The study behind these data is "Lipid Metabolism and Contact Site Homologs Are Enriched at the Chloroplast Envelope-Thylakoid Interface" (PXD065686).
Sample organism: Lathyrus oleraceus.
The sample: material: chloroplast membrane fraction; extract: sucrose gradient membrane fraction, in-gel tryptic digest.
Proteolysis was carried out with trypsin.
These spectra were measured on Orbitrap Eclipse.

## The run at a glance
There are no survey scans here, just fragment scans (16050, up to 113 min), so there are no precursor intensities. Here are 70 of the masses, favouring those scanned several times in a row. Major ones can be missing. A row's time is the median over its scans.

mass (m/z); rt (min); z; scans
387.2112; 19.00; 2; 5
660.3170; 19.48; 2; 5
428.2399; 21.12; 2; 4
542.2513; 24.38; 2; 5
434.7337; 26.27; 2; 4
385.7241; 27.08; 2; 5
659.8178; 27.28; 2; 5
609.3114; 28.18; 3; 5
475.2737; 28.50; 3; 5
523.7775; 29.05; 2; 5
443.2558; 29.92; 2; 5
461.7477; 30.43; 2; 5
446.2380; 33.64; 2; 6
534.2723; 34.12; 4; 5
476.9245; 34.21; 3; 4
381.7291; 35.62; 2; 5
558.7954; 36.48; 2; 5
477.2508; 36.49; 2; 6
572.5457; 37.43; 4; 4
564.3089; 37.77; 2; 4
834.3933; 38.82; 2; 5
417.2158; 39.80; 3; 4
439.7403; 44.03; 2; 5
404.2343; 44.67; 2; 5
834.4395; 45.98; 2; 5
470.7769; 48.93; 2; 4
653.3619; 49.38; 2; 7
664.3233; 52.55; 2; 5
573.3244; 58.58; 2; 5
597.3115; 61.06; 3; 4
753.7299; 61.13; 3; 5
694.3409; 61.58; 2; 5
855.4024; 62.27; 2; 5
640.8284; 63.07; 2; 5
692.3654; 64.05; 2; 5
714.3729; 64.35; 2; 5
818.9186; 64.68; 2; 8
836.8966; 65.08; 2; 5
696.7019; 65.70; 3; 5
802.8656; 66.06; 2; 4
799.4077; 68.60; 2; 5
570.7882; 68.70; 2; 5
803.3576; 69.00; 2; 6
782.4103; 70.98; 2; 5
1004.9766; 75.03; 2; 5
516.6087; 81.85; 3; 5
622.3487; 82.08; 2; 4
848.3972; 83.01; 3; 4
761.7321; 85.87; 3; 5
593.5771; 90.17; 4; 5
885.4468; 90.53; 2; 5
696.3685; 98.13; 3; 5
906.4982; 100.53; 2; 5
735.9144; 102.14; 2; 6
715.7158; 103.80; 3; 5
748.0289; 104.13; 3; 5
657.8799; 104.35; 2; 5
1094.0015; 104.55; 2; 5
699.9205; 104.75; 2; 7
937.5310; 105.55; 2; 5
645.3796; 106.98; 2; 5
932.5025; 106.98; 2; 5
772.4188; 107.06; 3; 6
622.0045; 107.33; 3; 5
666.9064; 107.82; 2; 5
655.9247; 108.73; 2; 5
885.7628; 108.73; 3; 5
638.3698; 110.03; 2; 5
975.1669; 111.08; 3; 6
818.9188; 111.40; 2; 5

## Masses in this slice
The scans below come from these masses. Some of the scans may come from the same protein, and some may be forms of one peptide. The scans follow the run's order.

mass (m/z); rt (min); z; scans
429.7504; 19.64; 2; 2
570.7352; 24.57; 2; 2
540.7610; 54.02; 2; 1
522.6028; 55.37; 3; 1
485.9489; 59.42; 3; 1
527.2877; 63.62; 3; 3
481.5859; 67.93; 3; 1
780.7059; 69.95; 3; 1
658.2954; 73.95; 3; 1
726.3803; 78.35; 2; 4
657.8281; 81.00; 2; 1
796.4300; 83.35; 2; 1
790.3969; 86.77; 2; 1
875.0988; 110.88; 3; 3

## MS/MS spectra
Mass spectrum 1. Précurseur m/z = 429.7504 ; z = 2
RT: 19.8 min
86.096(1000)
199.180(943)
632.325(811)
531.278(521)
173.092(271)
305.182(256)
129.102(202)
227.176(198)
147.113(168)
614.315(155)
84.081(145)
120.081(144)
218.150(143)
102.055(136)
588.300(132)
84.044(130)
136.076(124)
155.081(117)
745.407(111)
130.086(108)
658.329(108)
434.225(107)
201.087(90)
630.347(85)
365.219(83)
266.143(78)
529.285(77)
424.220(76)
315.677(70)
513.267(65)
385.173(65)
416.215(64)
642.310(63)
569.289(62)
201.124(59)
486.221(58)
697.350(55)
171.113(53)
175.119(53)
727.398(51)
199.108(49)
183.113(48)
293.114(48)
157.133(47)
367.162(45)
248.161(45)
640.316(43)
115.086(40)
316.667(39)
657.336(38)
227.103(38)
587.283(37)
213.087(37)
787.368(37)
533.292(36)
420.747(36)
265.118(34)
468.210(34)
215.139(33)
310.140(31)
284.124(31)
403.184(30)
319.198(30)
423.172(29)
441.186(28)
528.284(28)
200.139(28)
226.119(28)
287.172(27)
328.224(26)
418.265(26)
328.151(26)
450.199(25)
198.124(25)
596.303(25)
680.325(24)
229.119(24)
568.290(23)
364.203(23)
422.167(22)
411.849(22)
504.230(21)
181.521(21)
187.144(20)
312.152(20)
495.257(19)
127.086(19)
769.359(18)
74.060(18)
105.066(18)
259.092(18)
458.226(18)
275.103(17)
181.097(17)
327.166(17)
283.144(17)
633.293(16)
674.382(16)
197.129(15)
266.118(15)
Ion assignments: 74.060 = imm. T, 84.044 = imm. E-H2O, 84.081 = imm. K-NH3, 86.096 = imm. L/I, 102.055 = imm. E, 129.102 = y1-H2O, 130.086 = y1-NH3, 147.113 = y1, 171.113 = TP-CO internal, 181.097 = TP-H2O internal, 187.144 = IT-CO internal, 197.129 = IT-H2O internal, 199.108 = TP internal, 199.180 = a2, 215.139 = IT internal, 227.103 = PE internal, 227.176 = b2, 248.161 = y2, 266.143 = y5(2+), 284.124 = PEG internal, 287.172 = y3-H2O, 305.182 = y3, 310.140 = TPE-H2O internal, 316.667 = y6(2+), 328.151 = TPE internal, 328.224 = b3, 364.203 = y7-H2O(2+), 385.173 = TPEG internal, 416.215 = y4-H2O, 420.747 = precursor-H2O(2+), 434.225 = y4, 513.267 = y5-H2O, 531.278 = y5, 614.315 = y6-H2O, 632.325 = y6, 727.398 = y7-H2O, 745.407 = y7
Match: LITPEGTK
Estimated confidence: 99%
Runners-up: none found

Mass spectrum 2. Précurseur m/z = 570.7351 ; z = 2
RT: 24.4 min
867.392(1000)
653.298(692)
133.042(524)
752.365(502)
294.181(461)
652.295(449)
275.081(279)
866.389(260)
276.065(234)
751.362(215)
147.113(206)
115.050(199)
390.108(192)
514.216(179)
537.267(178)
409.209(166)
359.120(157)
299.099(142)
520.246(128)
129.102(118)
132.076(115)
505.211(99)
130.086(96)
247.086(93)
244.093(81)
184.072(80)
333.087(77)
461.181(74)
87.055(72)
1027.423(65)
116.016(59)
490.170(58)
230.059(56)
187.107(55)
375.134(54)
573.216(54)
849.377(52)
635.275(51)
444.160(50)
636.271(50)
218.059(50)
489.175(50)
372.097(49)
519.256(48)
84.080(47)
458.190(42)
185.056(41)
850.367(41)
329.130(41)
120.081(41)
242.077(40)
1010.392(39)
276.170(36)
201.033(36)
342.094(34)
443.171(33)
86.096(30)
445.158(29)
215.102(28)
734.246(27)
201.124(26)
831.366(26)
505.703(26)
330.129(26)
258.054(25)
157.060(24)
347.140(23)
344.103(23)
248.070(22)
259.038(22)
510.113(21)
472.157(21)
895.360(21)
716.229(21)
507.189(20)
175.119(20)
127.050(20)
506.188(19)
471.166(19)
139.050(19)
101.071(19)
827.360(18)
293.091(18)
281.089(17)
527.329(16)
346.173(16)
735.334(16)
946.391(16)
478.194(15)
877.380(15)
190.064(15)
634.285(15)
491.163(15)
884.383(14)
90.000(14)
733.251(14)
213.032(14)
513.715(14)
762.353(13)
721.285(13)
Ion assignments: 84.080 = imm. K-NH3, 87.055 = a2, 101.071 = imm. Q, 115.050 = b2, 120.081 = imm. F, 129.102 = y1-H2O, 130.086 = y1-NH3, 133.042 = imm. C(cam), 147.113 = y1, 247.086 = a3, 275.081 = b3, 276.170 = y2-H2O, 294.181 = y2, 330.129 = DVD internal, 333.087 = GC(+57.02)D internal, 359.120 = DQD internal, 372.097 = b4-H2O, 375.134 = C(+57.02)DV internal, 390.108 = b4, 409.209 = y3, 458.190 = DVDQ internal, 461.181 = a5, 471.166 = b5-H2O, 489.175 = b5, 506.188 = DQDF internal, 513.715 = y8(2+), 519.256 = y4-H2O, 537.267 = y4, 634.285 = y5-H2O, 652.295 = y5, 751.362 = y6, 866.389 = y7
Match: GGC(+57.02)DVDQDFK
Estimated confidence: 99%
Runners-up: none found

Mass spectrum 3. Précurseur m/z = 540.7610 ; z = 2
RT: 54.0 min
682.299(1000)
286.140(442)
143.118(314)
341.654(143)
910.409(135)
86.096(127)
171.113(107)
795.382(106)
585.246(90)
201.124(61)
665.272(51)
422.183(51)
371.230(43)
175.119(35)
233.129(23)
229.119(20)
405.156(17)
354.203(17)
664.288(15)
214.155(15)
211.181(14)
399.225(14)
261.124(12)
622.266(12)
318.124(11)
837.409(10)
Ion assignments: 86.096 = imm. L/I, 143.118 = a2, 171.113 = b2, 175.119 = y1, 201.124 = LD-CO internal, 229.119 = LD internal, 233.129 = PY-CO internal, 261.124 = PY internal, 286.140 = b3, 318.124 = y2-NH3, 341.654 = y5(2+), 371.230 = a4, 399.225 = b4, 405.156 = y3-NH3, 422.183 = y3, 585.246 = y4, 664.288 = y5-H2O, 665.272 = y5-NH3, 682.299 = y5, 795.382 = y6, 910.409 = y7
Match: GLDLPYSC(+57.02)R
Estimated confidence: 80%
Runners-up: GIDLPYSC(+57.02)R (20%)
The sequence fits with Ile and with Leu.

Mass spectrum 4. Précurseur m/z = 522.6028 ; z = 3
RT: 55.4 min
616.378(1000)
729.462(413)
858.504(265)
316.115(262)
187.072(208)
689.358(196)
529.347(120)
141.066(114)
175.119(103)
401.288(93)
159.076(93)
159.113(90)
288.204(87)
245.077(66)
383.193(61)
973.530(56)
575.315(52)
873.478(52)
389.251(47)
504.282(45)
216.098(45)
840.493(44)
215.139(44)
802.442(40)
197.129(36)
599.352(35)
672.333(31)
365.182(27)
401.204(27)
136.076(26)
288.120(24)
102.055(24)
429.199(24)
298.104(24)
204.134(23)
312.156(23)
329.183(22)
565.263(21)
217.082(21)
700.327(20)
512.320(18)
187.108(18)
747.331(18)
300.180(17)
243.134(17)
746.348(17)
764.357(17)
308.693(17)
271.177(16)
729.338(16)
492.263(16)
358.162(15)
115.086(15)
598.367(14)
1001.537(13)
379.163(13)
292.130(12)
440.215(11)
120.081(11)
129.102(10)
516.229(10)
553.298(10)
Ion assignments: 136.076 = imm. Y, 159.113 = a2, 175.119 = y1, 187.108 = b2, 271.177 = y2-NH3, 288.120 = ADT internal, 288.204 = y2, 379.163 = TNY internal, 389.251 = y3, 401.204 = ADTL internal, 492.263 = y9-H2O(2+), 504.282 = y4, 565.263 = b5, 575.315 = y5, 672.333 = y6-NH3, 689.358 = y6, 746.348 = b7-H2O, 747.331 = b7-NH3, 764.357 = b7, 802.442 = y7, 873.478 = y8, 1001.537 = y9
Match: SVTNYQAINADTLR
Estimated confidence: 99%
Runners-up: none found
Likely also present: ADEISQIIR (2+), giving 187.072 = b2, 316.115 = b3, 401.288 = y3, 429.199 = b4, 516.229 = b5, 529.347 = y4, 616.378 = y5, 729.462 = y6, 858.504 = y7, 973.530 = y8

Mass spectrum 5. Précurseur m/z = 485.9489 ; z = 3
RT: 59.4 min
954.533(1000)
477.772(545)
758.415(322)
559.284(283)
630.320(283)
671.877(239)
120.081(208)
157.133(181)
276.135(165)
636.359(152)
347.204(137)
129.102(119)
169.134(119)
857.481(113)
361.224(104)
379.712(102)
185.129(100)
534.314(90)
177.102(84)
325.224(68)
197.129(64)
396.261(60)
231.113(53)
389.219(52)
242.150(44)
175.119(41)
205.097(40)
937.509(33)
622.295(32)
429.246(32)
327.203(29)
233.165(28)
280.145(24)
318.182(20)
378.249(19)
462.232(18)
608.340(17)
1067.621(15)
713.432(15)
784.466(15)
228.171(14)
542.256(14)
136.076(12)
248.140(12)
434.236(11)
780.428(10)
Ion assignments: 120.081 = imm. F, 157.133 = a2, 169.134 = PV-CO internal, 175.119 = y1, 177.102 = GF-CO internal, 185.129 = b2, 197.129 = PV internal, 205.097 = GF internal, 228.171 = VK internal, 242.150 = b3, 276.135 = AGF internal, 280.145 = y5(2+), 318.182 = GFI internal, 325.224 = PVK internal, 347.204 = y3, 361.224 = a4, 379.712 = y7(2+), 389.219 = b4, 396.261 = PVKA internal, 429.246 = y8(2+), 462.232 = y4, 477.772 = y9(2+), 534.314 = y10(2+), 542.256 = y5-NH3, 559.284 = y5, 608.340 = PVKAPD internal, 630.320 = y6, 636.359 = y12(2+), 671.877 = y13(2+), 758.415 = y7, 857.481 = y8, 937.509 = y9-NH3, 954.533 = y9, 1067.621 = y10
Match: IAGFIPVKAPDTAR
Estimated confidence: 99%
Runners-up: none found

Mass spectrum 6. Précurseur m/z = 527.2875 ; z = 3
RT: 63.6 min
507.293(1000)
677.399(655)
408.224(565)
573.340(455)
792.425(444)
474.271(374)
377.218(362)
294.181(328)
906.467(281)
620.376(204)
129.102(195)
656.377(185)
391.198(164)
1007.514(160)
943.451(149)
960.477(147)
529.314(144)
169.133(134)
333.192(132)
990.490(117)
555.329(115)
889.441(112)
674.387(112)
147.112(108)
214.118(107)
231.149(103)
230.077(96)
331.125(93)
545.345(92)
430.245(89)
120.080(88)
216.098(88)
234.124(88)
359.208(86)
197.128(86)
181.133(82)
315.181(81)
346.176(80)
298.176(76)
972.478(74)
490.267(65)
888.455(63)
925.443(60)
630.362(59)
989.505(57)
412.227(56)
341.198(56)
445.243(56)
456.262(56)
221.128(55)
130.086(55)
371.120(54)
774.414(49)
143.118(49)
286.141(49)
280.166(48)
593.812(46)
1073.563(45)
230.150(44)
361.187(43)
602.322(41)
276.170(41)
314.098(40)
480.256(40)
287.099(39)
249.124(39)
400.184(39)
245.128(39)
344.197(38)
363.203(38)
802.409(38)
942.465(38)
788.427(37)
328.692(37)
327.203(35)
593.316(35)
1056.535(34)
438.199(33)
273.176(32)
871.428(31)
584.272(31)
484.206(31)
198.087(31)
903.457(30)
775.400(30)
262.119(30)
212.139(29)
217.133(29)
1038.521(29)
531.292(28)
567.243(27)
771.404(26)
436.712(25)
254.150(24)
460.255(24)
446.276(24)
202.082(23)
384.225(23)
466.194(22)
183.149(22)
Ion assignments: 120.080 = imm. F, 129.102 = y1-H2O, 130.086 = y1-NH3, 147.112 = y1, 169.133 = PV-CO internal, 197.128 = PV internal, 198.087 = TN-H2O internal, 202.082 = ND-CO internal, 212.139 = b2-H2O, 214.118 = VN internal, 216.098 = TN internal, 217.133 = FP-CO internal, 221.128 = TF-CO internal, 230.077 = ND internal, 230.150 = b2, 234.124 = NF-CO internal, 245.128 = FP internal, 249.124 = TF internal, 254.150 = y4(2+), 262.119 = NF internal, 276.170 = y2-H2O, 280.166 = PVT-H2O internal, 286.141 = DGL internal, 287.099 = NDG internal, 294.181 = y2, 298.176 = PVT internal, 327.203 = LVN internal, 328.692 = b6-H2O(2+), 331.125 = TND internal, 344.197 = FPV internal, 346.176 = TFP internal, 359.208 = b3-H2O, 361.187 = VNF internal, 377.218 = b3, 384.225 = GLVN internal, 391.198 = y3-NH3, 400.184 = NDGL internal, 408.224 = y3, 445.243 = TFPV internal, 446.276 = a4, 456.262 = b4-H2O, 474.271 = b4, 490.267 = y4-NH3, 507.293 = y4, 545.345 = a5, 555.329 = b5-H2O, 573.340 = b5, 593.316 = y11-H2O(2+), 593.812 = y11-NH3(2+), 602.322 = y11(2+), 620.376 = y5, 656.377 = b6-H2O, 674.387 = b6, 677.399 = y6, 771.404 = b7-NH3, 774.414 = y7-H2O, 775.400 = y7-NH3, 788.427 = b7, 792.425 = y7, 888.455 = y8-H2O, 889.441 = y8-NH3, 903.457 = b8, 906.467 = y8, 942.465 = b9-H2O, 943.451 = b9-NH3, 960.477 = b9, 989.505 = y9-H2O, 990.490 = y9-NH3, 1007.514 = y9, 1056.535 = b10-NH3, 1073.563 = b10
Match: KTFPVTNDGLVNFK
Estimated confidence: 99%
Runners-up: none found

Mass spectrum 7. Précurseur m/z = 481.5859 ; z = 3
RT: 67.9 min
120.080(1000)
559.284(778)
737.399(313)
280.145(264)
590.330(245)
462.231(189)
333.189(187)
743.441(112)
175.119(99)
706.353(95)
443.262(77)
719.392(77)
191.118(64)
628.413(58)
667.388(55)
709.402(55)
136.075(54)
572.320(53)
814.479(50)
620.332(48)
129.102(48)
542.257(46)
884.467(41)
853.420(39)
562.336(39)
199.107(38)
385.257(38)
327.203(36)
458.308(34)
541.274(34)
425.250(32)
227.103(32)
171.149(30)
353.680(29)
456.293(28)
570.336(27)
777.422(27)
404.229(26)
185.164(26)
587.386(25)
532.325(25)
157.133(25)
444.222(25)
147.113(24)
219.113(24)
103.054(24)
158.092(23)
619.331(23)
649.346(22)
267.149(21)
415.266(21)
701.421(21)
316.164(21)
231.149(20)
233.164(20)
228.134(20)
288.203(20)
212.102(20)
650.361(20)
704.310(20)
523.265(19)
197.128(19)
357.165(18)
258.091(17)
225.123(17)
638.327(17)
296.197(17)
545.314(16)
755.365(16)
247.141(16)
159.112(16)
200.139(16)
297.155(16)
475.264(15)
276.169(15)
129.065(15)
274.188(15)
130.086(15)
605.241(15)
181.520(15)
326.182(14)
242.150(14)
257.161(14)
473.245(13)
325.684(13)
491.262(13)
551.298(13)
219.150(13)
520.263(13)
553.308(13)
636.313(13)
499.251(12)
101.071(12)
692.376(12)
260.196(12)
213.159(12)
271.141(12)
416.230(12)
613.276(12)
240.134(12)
Ion assignments: 101.071 = GA-CO internal, 120.080 = b3-H2O(2+), 129.065 = GA internal, 158.092 = y1-NH3, 175.119 = y1, 199.107 = PE-CO internal, 227.103 = PE internal, 240.134 = b3-NH3, 257.161 = b3, 271.141 = y5-H2O(2+), 276.169 = y2, 280.145 = y5(2+), 316.164 = y3-NH3, 326.182 = b4-H2O, 333.189 = y3, 353.680 = y6(2+), 415.266 = a5, 425.250 = b5-H2O, 443.262 = b5, 444.222 = y4-H2O, 462.231 = y4, 491.262 = b9(2+), 541.274 = y5-H2O, 542.257 = y5-NH3, 559.284 = y5, 562.336 = a6, 572.320 = b6-H2O, 590.330 = b6, 706.353 = y6, 709.402 = a7, 719.392 = b7-H2O, 737.399 = b7, 853.420 = y7, 884.467 = b8
Match: KGASVFFFPEGTR
Estimated confidence: 99%
Runners-up: none found

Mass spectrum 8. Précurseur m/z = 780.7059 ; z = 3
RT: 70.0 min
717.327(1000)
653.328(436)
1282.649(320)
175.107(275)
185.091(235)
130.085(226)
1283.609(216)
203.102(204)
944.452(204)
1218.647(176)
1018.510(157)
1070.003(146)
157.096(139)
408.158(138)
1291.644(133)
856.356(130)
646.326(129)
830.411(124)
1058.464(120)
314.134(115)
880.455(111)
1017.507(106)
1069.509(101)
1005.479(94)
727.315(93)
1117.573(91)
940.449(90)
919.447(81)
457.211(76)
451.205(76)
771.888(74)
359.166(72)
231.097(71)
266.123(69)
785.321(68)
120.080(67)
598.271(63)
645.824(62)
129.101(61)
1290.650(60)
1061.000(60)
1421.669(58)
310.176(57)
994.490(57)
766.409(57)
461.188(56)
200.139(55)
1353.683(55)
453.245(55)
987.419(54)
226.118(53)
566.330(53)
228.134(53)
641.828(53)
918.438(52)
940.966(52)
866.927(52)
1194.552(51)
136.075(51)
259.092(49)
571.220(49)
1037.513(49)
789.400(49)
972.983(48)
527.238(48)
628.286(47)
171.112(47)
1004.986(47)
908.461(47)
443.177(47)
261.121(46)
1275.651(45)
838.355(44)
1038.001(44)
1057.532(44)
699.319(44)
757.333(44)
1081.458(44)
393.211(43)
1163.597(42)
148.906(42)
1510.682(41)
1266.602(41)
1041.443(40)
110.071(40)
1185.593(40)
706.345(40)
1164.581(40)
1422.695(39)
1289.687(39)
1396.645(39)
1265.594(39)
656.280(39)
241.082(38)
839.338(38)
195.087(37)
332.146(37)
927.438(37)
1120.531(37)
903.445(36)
Ion assignments: 110.071 = imm. H, 120.080 = imm. F, 129.101 = y1-H2O, 130.085 = y1-NH3, 136.075 = imm. Y, 175.107 = a2, 185.091 = b2-H2O, 195.087 = GH internal, 200.139 = IN-CO internal, 203.102 = b2, 226.118 = APG internal, 228.134 = IN internal, 231.097 = TE internal, 241.082 = EE-H2O internal, 259.092 = EE internal, 261.121 = PY internal, 266.123 = AGH internal, 310.176 = y2, 314.134 = b3-H2O, 332.146 = b3, 359.166 = y5(2+), 393.211 = y3-CH4SO, 408.158 = PYM(+15.99) internal, 443.177 = b4-H2O, 453.245 = PGAIN internal, 457.211 = y3, 461.188 = b4, 566.330 = PGAINI internal, 571.220 = PYM(+15.99)Y internal, 641.828 = y11(2+), 653.328 = y5-CH4SO, 717.327 = y5, 766.409 = y6-CH4SO, 830.411 = y6, 866.927 = y16(2+), 880.455 = y7-CH4SO, 908.461 = y17-CH4SO(2+), 927.438 = y7-NH3, 940.449 = y17(2+), 944.452 = y7, 972.983 = y18-CH4SO(2+), 987.419 = b9, 1004.986 = y18(2+), 1005.479 = y18(2+) iso1, 1057.532 = y8, 1058.464 = b10, 1061.000 = y19-NH3(2+), 1069.509 = y19(2+), 1070.003 = y19(2+) iso1, 1185.593 = y10, 1218.647 = y11-CH4SO, 1282.649 = y11, 1289.687 = y12-CH4SO, 1353.683 = y12, 1396.645 = b14, 1510.682 = b15
Match: TTEEFNAGHAPGAINIPYM(+15.99)YK
Estimated confidence: 99%
Runners-up: none found

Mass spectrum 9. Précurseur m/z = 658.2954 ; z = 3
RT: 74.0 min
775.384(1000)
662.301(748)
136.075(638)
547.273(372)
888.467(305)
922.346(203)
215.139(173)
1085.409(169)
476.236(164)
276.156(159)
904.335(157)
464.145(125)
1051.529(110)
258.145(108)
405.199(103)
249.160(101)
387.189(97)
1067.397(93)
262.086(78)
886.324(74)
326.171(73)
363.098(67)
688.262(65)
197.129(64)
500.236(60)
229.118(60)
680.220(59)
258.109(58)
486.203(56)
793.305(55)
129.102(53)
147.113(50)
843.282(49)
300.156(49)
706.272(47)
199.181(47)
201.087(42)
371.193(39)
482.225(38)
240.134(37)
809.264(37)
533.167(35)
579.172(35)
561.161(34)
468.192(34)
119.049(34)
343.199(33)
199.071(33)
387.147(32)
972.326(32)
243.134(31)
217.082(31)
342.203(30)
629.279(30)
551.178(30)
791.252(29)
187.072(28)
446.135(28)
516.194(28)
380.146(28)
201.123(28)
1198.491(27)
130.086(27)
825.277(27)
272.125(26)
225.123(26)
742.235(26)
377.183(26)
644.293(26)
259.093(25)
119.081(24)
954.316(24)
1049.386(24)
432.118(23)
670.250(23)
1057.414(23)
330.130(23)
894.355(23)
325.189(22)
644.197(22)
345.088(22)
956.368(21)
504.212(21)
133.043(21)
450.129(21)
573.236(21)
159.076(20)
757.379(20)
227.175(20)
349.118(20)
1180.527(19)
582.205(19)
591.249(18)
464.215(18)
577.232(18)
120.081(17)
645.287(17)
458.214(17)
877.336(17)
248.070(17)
Ion assignments: 129.102 = y1-H2O, 130.086 = y1-NH3, 133.043 = imm. C(cam), 136.075 = imm. Y, 147.113 = y1, 159.076 = DA-CO internal, 187.072 = DA internal, 199.071 = SE-H2O internal, 199.181 = IL-CO internal, 201.087 = AE internal, 201.123 = LD-CO internal, 215.139 = a2, 217.082 = SE internal, 225.123 = b2-H2O, 227.175 = IL internal, 229.118 = LD internal, 243.134 = b2, 248.070 = C(+57.02)S internal, 258.109 = DAA internal, 258.145 = y2-H2O, 259.093 = EE internal, 262.086 = TC(+57.02) internal, 272.125 = AAE internal, 276.156 = y2, 300.156 = LDA internal, 326.171 = b3-H2O, 330.130 = AEE internal, 342.203 = ILD internal, 345.088 = C(+57.02)SD-H2O internal, 349.118 = TC(+57.02)S internal, 363.098 = C(+57.02)SD internal, 371.193 = LDAA internal, 380.146 = SEY internal, 387.189 = y3-H2O, 405.199 = y3, 450.129 = C(+57.02)SDS internal, 464.145 = TC(+57.02)SD internal, 476.236 = y4, 486.203 = b4-H2O, 504.212 = b4, 547.273 = y5, 573.236 = b5-H2O, 591.249 = b5, 644.293 = y6-H2O, 662.301 = y6, 688.262 = b6-H2O, 706.272 = b6, 757.379 = y7-H2O, 775.384 = y7, 793.305 = b7, 888.467 = y8, 894.355 = a8, 904.335 = b8-H2O, 922.346 = b8, 1051.529 = y9, 1057.414 = a9, 1067.397 = b9-H2O, 1085.409 = b9, 1198.491 = b10
Match: EITC(+57.02)SDSEYILDAAEEK
Estimated confidence: 99%
Runners-up: none found

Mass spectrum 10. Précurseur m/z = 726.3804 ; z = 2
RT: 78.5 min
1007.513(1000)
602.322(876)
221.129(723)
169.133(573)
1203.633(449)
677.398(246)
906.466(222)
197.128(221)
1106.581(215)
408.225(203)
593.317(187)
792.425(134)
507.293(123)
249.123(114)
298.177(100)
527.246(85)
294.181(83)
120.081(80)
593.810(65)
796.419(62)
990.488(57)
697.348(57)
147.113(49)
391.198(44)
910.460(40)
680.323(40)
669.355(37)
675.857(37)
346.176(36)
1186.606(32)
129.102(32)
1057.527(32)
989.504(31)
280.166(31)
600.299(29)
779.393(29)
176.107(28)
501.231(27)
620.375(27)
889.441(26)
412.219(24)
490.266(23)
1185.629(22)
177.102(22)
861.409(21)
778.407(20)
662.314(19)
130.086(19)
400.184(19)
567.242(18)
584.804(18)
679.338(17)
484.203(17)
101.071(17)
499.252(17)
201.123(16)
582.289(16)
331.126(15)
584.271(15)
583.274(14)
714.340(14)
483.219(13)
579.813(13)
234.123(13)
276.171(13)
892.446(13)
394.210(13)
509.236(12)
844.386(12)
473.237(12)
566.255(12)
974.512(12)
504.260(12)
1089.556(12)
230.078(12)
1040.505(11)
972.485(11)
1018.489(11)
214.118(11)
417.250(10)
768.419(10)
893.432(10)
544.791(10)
Relative to scan 6, this peptide measures about 128.09 Da lighter. Recurring here: that scan's y3, y4, y5, y6, y7, y8, y9 and y11(2+). Shifted by that mass: that scan's b3 to 249.123 (b2 here), b4 to 346.176 (b3 here).
Ion assignments: 120.081 = imm. F, 129.102 = y1-H2O, 130.086 = y1-NH3, 147.113 = y1, 169.133 = PV-CO internal, 197.128 = PV internal, 201.123 = VT internal, 214.118 = VN internal, 221.129 = a2, 230.078 = ND internal, 249.123 = b2, 276.171 = y2-H2O, 280.166 = PVT-H2O internal, 294.181 = y2, 298.177 = PVT internal, 331.126 = TND internal, 346.176 = b3, 391.198 = y3-NH3, 400.184 = NDGL internal, 408.225 = y3, 412.219 = PVTN internal, 490.266 = y4-NH3, 504.260 = y9(2+), 507.293 = y4, 527.246 = PVTND internal, 544.791 = y10-H2O(2+), 584.271 = PVTNDG internal, 593.317 = y11-H2O(2+), 593.810 = y11-NH3(2+), 602.322 = y11(2+), 620.375 = y5, 675.857 = y12(2+), 677.398 = y6, 792.425 = y7, 889.441 = y8-NH3, 906.466 = y8, 989.504 = y9-H2O, 990.488 = y9-NH3, 1007.513 = y9, 1089.556 = y10-NH3, 1106.581 = y10, 1185.629 = y11-H2O, 1186.606 = y11-NH3, 1203.633 = y11
Match: TFPVTNDGLVNFK
Estimated confidence: 99%
Runners-up: none found

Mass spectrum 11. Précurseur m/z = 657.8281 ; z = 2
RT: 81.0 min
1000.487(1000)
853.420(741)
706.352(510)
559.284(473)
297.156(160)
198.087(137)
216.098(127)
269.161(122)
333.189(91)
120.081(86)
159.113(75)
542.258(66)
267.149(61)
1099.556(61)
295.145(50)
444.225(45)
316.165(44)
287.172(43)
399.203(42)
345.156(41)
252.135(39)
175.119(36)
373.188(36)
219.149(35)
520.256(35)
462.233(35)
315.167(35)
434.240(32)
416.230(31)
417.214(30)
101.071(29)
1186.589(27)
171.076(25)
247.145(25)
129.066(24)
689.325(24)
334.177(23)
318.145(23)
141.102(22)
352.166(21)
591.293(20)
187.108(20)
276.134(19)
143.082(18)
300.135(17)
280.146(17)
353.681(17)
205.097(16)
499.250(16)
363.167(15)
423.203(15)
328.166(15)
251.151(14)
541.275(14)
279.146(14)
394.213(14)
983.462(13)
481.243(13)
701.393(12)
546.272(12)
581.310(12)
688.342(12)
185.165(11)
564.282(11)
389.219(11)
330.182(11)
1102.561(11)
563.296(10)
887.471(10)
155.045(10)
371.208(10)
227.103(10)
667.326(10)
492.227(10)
Relative to scan 7, this peptide measures about 128.09 Da lighter. Recurring here: that scan's y1, y3, y5, y6 and y6(2+). Shifted by that mass: scan 7's b3 to 129.066 (b2 here), b5 to 315.167 (b4 here), b6 to 462.233 (b5 here).
Ion assignments: 101.071 = a2, 120.081 = imm. F, 129.066 = b2, 159.113 = SV-CO internal, 175.119 = y1, 187.108 = SV internal, 198.087 = b3-H2O, 216.098 = b3, 219.149 = VF-CO internal, 227.103 = PE internal, 247.145 = VF internal, 267.149 = FF-CO internal, 287.172 = a4, 295.145 = FF internal, 297.156 = b4-H2O, 315.167 = b4, 316.165 = y3-NH3, 333.189 = y3, 334.177 = SVF internal, 353.681 = y6(2+), 394.213 = VFF internal, 434.240 = a5, 444.225 = b5-H2O, 462.233 = b5, 481.243 = SVFF internal, 541.275 = y5-H2O, 542.258 = y5-NH3, 559.284 = y5, 591.293 = b6-H2O, 688.342 = y6-H2O, 689.325 = y6-NH3, 706.352 = y6, 853.420 = b8, 983.462 = y8-NH3, 1000.487 = y8, 1099.556 = y9, 1186.589 = y10
Match: GASVFFFPEGTR
Estimated confidence: 99%
Runners-up: none found

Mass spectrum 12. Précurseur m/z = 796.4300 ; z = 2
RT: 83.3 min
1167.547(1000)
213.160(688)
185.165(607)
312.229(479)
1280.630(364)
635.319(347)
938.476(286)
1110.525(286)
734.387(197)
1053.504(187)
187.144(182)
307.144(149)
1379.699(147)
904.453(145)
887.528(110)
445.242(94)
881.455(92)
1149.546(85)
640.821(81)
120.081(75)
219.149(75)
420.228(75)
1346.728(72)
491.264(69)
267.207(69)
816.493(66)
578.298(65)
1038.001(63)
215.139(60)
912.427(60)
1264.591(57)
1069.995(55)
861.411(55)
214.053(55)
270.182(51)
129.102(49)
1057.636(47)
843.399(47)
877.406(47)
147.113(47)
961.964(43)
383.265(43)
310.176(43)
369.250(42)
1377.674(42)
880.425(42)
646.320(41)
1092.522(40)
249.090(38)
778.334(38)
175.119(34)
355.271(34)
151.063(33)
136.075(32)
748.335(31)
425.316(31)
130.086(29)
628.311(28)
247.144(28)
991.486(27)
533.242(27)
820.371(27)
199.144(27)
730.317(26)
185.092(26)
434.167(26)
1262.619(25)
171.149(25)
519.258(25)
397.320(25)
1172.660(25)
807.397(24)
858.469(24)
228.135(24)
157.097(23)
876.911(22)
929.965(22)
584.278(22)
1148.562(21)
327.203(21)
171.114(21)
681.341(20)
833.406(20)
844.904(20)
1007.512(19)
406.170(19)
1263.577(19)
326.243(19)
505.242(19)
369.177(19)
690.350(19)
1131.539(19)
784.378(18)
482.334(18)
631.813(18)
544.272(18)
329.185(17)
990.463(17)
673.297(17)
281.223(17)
Ion assignments: 120.081 = imm. F, 129.102 = y1-H2O, 130.086 = y1-NH3, 147.113 = y1, 157.097 = VG internal, 171.114 = LG internal, 171.149 = VV-CO internal, 185.165 = a2, 199.144 = VV internal, 213.160 = b2, 219.149 = FV-CO internal, 228.135 = LGG internal, 247.144 = FV internal, 270.182 = VLG internal, 307.144 = y2, 312.229 = b3, 327.203 = VLGG internal, 329.185 = GSAI internal, 369.250 = VVLG internal, 397.320 = a4, 420.228 = y3, 425.316 = b4, 482.334 = b5, 491.264 = y4, 578.298 = y5, 584.278 = y12(2+), 631.813 = y13-H2O(2+), 635.319 = y6, 640.821 = y13(2+), 690.350 = y14(2+), 734.387 = y7, 858.469 = b9, 881.455 = y8, 938.476 = y9, 1053.504 = y10, 1092.522 = y11-H2O, 1110.525 = y11, 1149.546 = y12-H2O, 1167.547 = y12, 1262.619 = y13-H2O, 1280.630 = y13, 1379.699 = y14
Match: IVVLGGN(+0.98)GFVGSAIC(+57.02)K
Estimated confidence: 99%
Runners-up: none found

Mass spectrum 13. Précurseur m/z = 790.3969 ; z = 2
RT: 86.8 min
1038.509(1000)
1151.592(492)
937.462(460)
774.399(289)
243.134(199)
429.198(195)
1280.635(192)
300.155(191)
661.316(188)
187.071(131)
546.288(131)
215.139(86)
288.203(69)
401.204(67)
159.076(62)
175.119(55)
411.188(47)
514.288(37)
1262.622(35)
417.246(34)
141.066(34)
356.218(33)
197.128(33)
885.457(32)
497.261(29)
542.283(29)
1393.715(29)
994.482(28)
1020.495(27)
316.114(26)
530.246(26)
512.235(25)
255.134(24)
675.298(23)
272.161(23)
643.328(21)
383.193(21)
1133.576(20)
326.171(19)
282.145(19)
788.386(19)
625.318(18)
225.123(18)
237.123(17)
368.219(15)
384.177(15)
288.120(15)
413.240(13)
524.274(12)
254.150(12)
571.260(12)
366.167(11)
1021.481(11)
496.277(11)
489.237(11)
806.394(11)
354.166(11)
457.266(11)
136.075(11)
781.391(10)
Ion assignments: 136.075 = imm. Y, 159.076 = a2, 175.119 = y1, 187.071 = b2, 197.128 = IT-H2O internal, 215.139 = IT internal, 225.123 = EL-H2O internal, 243.134 = EL internal, 272.161 = a3, 282.145 = b3-H2O, 288.203 = y2, 300.155 = b3, 356.218 = LEI internal, 401.204 = a4, 411.188 = b4-H2O, 417.246 = y3, 429.198 = b4, 457.266 = LEIT internal, 514.288 = a5, 524.274 = b5-H2O, 542.283 = b5, 546.288 = y4, 625.318 = b6-H2O, 643.328 = b6, 661.316 = y5, 774.399 = y6, 781.391 = precursor-H2O(2+), 788.386 = b7-H2O, 806.394 = b7, 937.462 = y7, 1020.495 = y8-H2O, 1021.481 = y8-NH3, 1038.509 = y8, 1133.576 = y9-H2O, 1151.592 = y9, 1262.622 = y10-H2O, 1280.635 = y10, 1393.715 = y11
Match: GELEITYLDEELR
Estimated confidence: 99%
Runners-up: none found

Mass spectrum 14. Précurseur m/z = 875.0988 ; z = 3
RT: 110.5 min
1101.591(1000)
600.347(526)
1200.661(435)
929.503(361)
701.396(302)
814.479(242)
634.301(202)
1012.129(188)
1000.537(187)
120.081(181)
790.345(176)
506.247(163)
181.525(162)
Ion assignments: 120.081 = imm. F, 600.347 = y5, 634.301 = PFFNQ internal, 701.396 = y6, 790.345 = b7, 814.479 = y7, 929.503 = y8, 1000.537 = y9, 1101.591 = y10, 1200.661 = y11
Match: AQNM(+15.99)ESLPFFNQVTADLTPLNTR
Estimated confidence: 90%
Runners-up: none found

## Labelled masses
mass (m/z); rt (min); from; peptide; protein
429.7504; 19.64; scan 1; LITPEGTK; Ferredoxin-2 (Q7M258)
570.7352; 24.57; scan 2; GGC(+57.02)DVDQDFK; OEP21
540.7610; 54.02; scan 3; GLDLPYSC(+57.02)R (I or L uncertain); Ferredoxin-2 (Q7M258) (or a close relative)
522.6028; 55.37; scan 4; SVTNYQAINADTLR; Plastid-lipid-associated protein 4 (A0A9D5BRU4)
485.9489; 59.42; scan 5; IAGFIPVKAPDTAR; Plastid-lipid-associated protein 4 (A0A9D5BRU4)
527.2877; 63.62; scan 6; KTFPVTNDGLVNFK; OEP21
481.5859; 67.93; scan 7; KGASVFFFPEGTR; 1-acyl-sn-glycerol-3-phosphate acyltransferase (A0A9D5BDU8)
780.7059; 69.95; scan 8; TTEEFNAGHAPGAINIPYM(+15.99)YK; Rhodanese domain-containing protein (A0A9D4YGF7)
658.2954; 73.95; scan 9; EITC(+57.02)SDSEYILDAAEEK; Ferredoxin-2 (Q7M258)
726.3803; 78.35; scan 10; TFPVTNDGLVNFK; OEP21
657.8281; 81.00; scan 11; GASVFFFPEGTR; 1-acyl-sn-glycerol-3-phosphate acyltransferase (A0A9D5BDU8)
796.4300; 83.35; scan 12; IVVLGGN(+0.98)GFVGSAIC(+57.02)K; NAD(P)-binding domain-containing protein (A0A9D4YFR8)
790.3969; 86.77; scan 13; GELEITYLDEELR; Plastid-lipid-associated protein 4 (A0A9D5BRU4)
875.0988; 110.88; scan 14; AQNM(+15.99)ESLPFFNQVTADLTPLNTR; Plastid-lipid-associated protein 4 (A0A9D5BRU4)

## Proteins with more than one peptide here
- Scans 1, 3 and 9: 3 peptides of Ferredoxin-2 (Q7M258). These scans cover residues 7-40 of its 40 residues. 1 of the peptides could also come from a close relative.
- Scans 2, 6 and 10: 3 peptides of Outer envelope pore protein 21, chloroplastic (OEP21, Q9SM57). These scans cover residues 91-104 and 107-116 of its 177 residues.
- Scans 4, 5, 13 and 14: 4 peptides of Plastid-lipid-associated protein 4 (KIW84_015819, A0A9D5BRU4). These scans cover residues 149-185 and 196-222 of its 245 residues.
- Scans 7 and 11: 2 peptides of 1-acyl-sn-glycerol-3-phosphate acyltransferase (KIW84_010589, A0A9D5BDU8). These scans cover residues 225-237 of its 317 residues.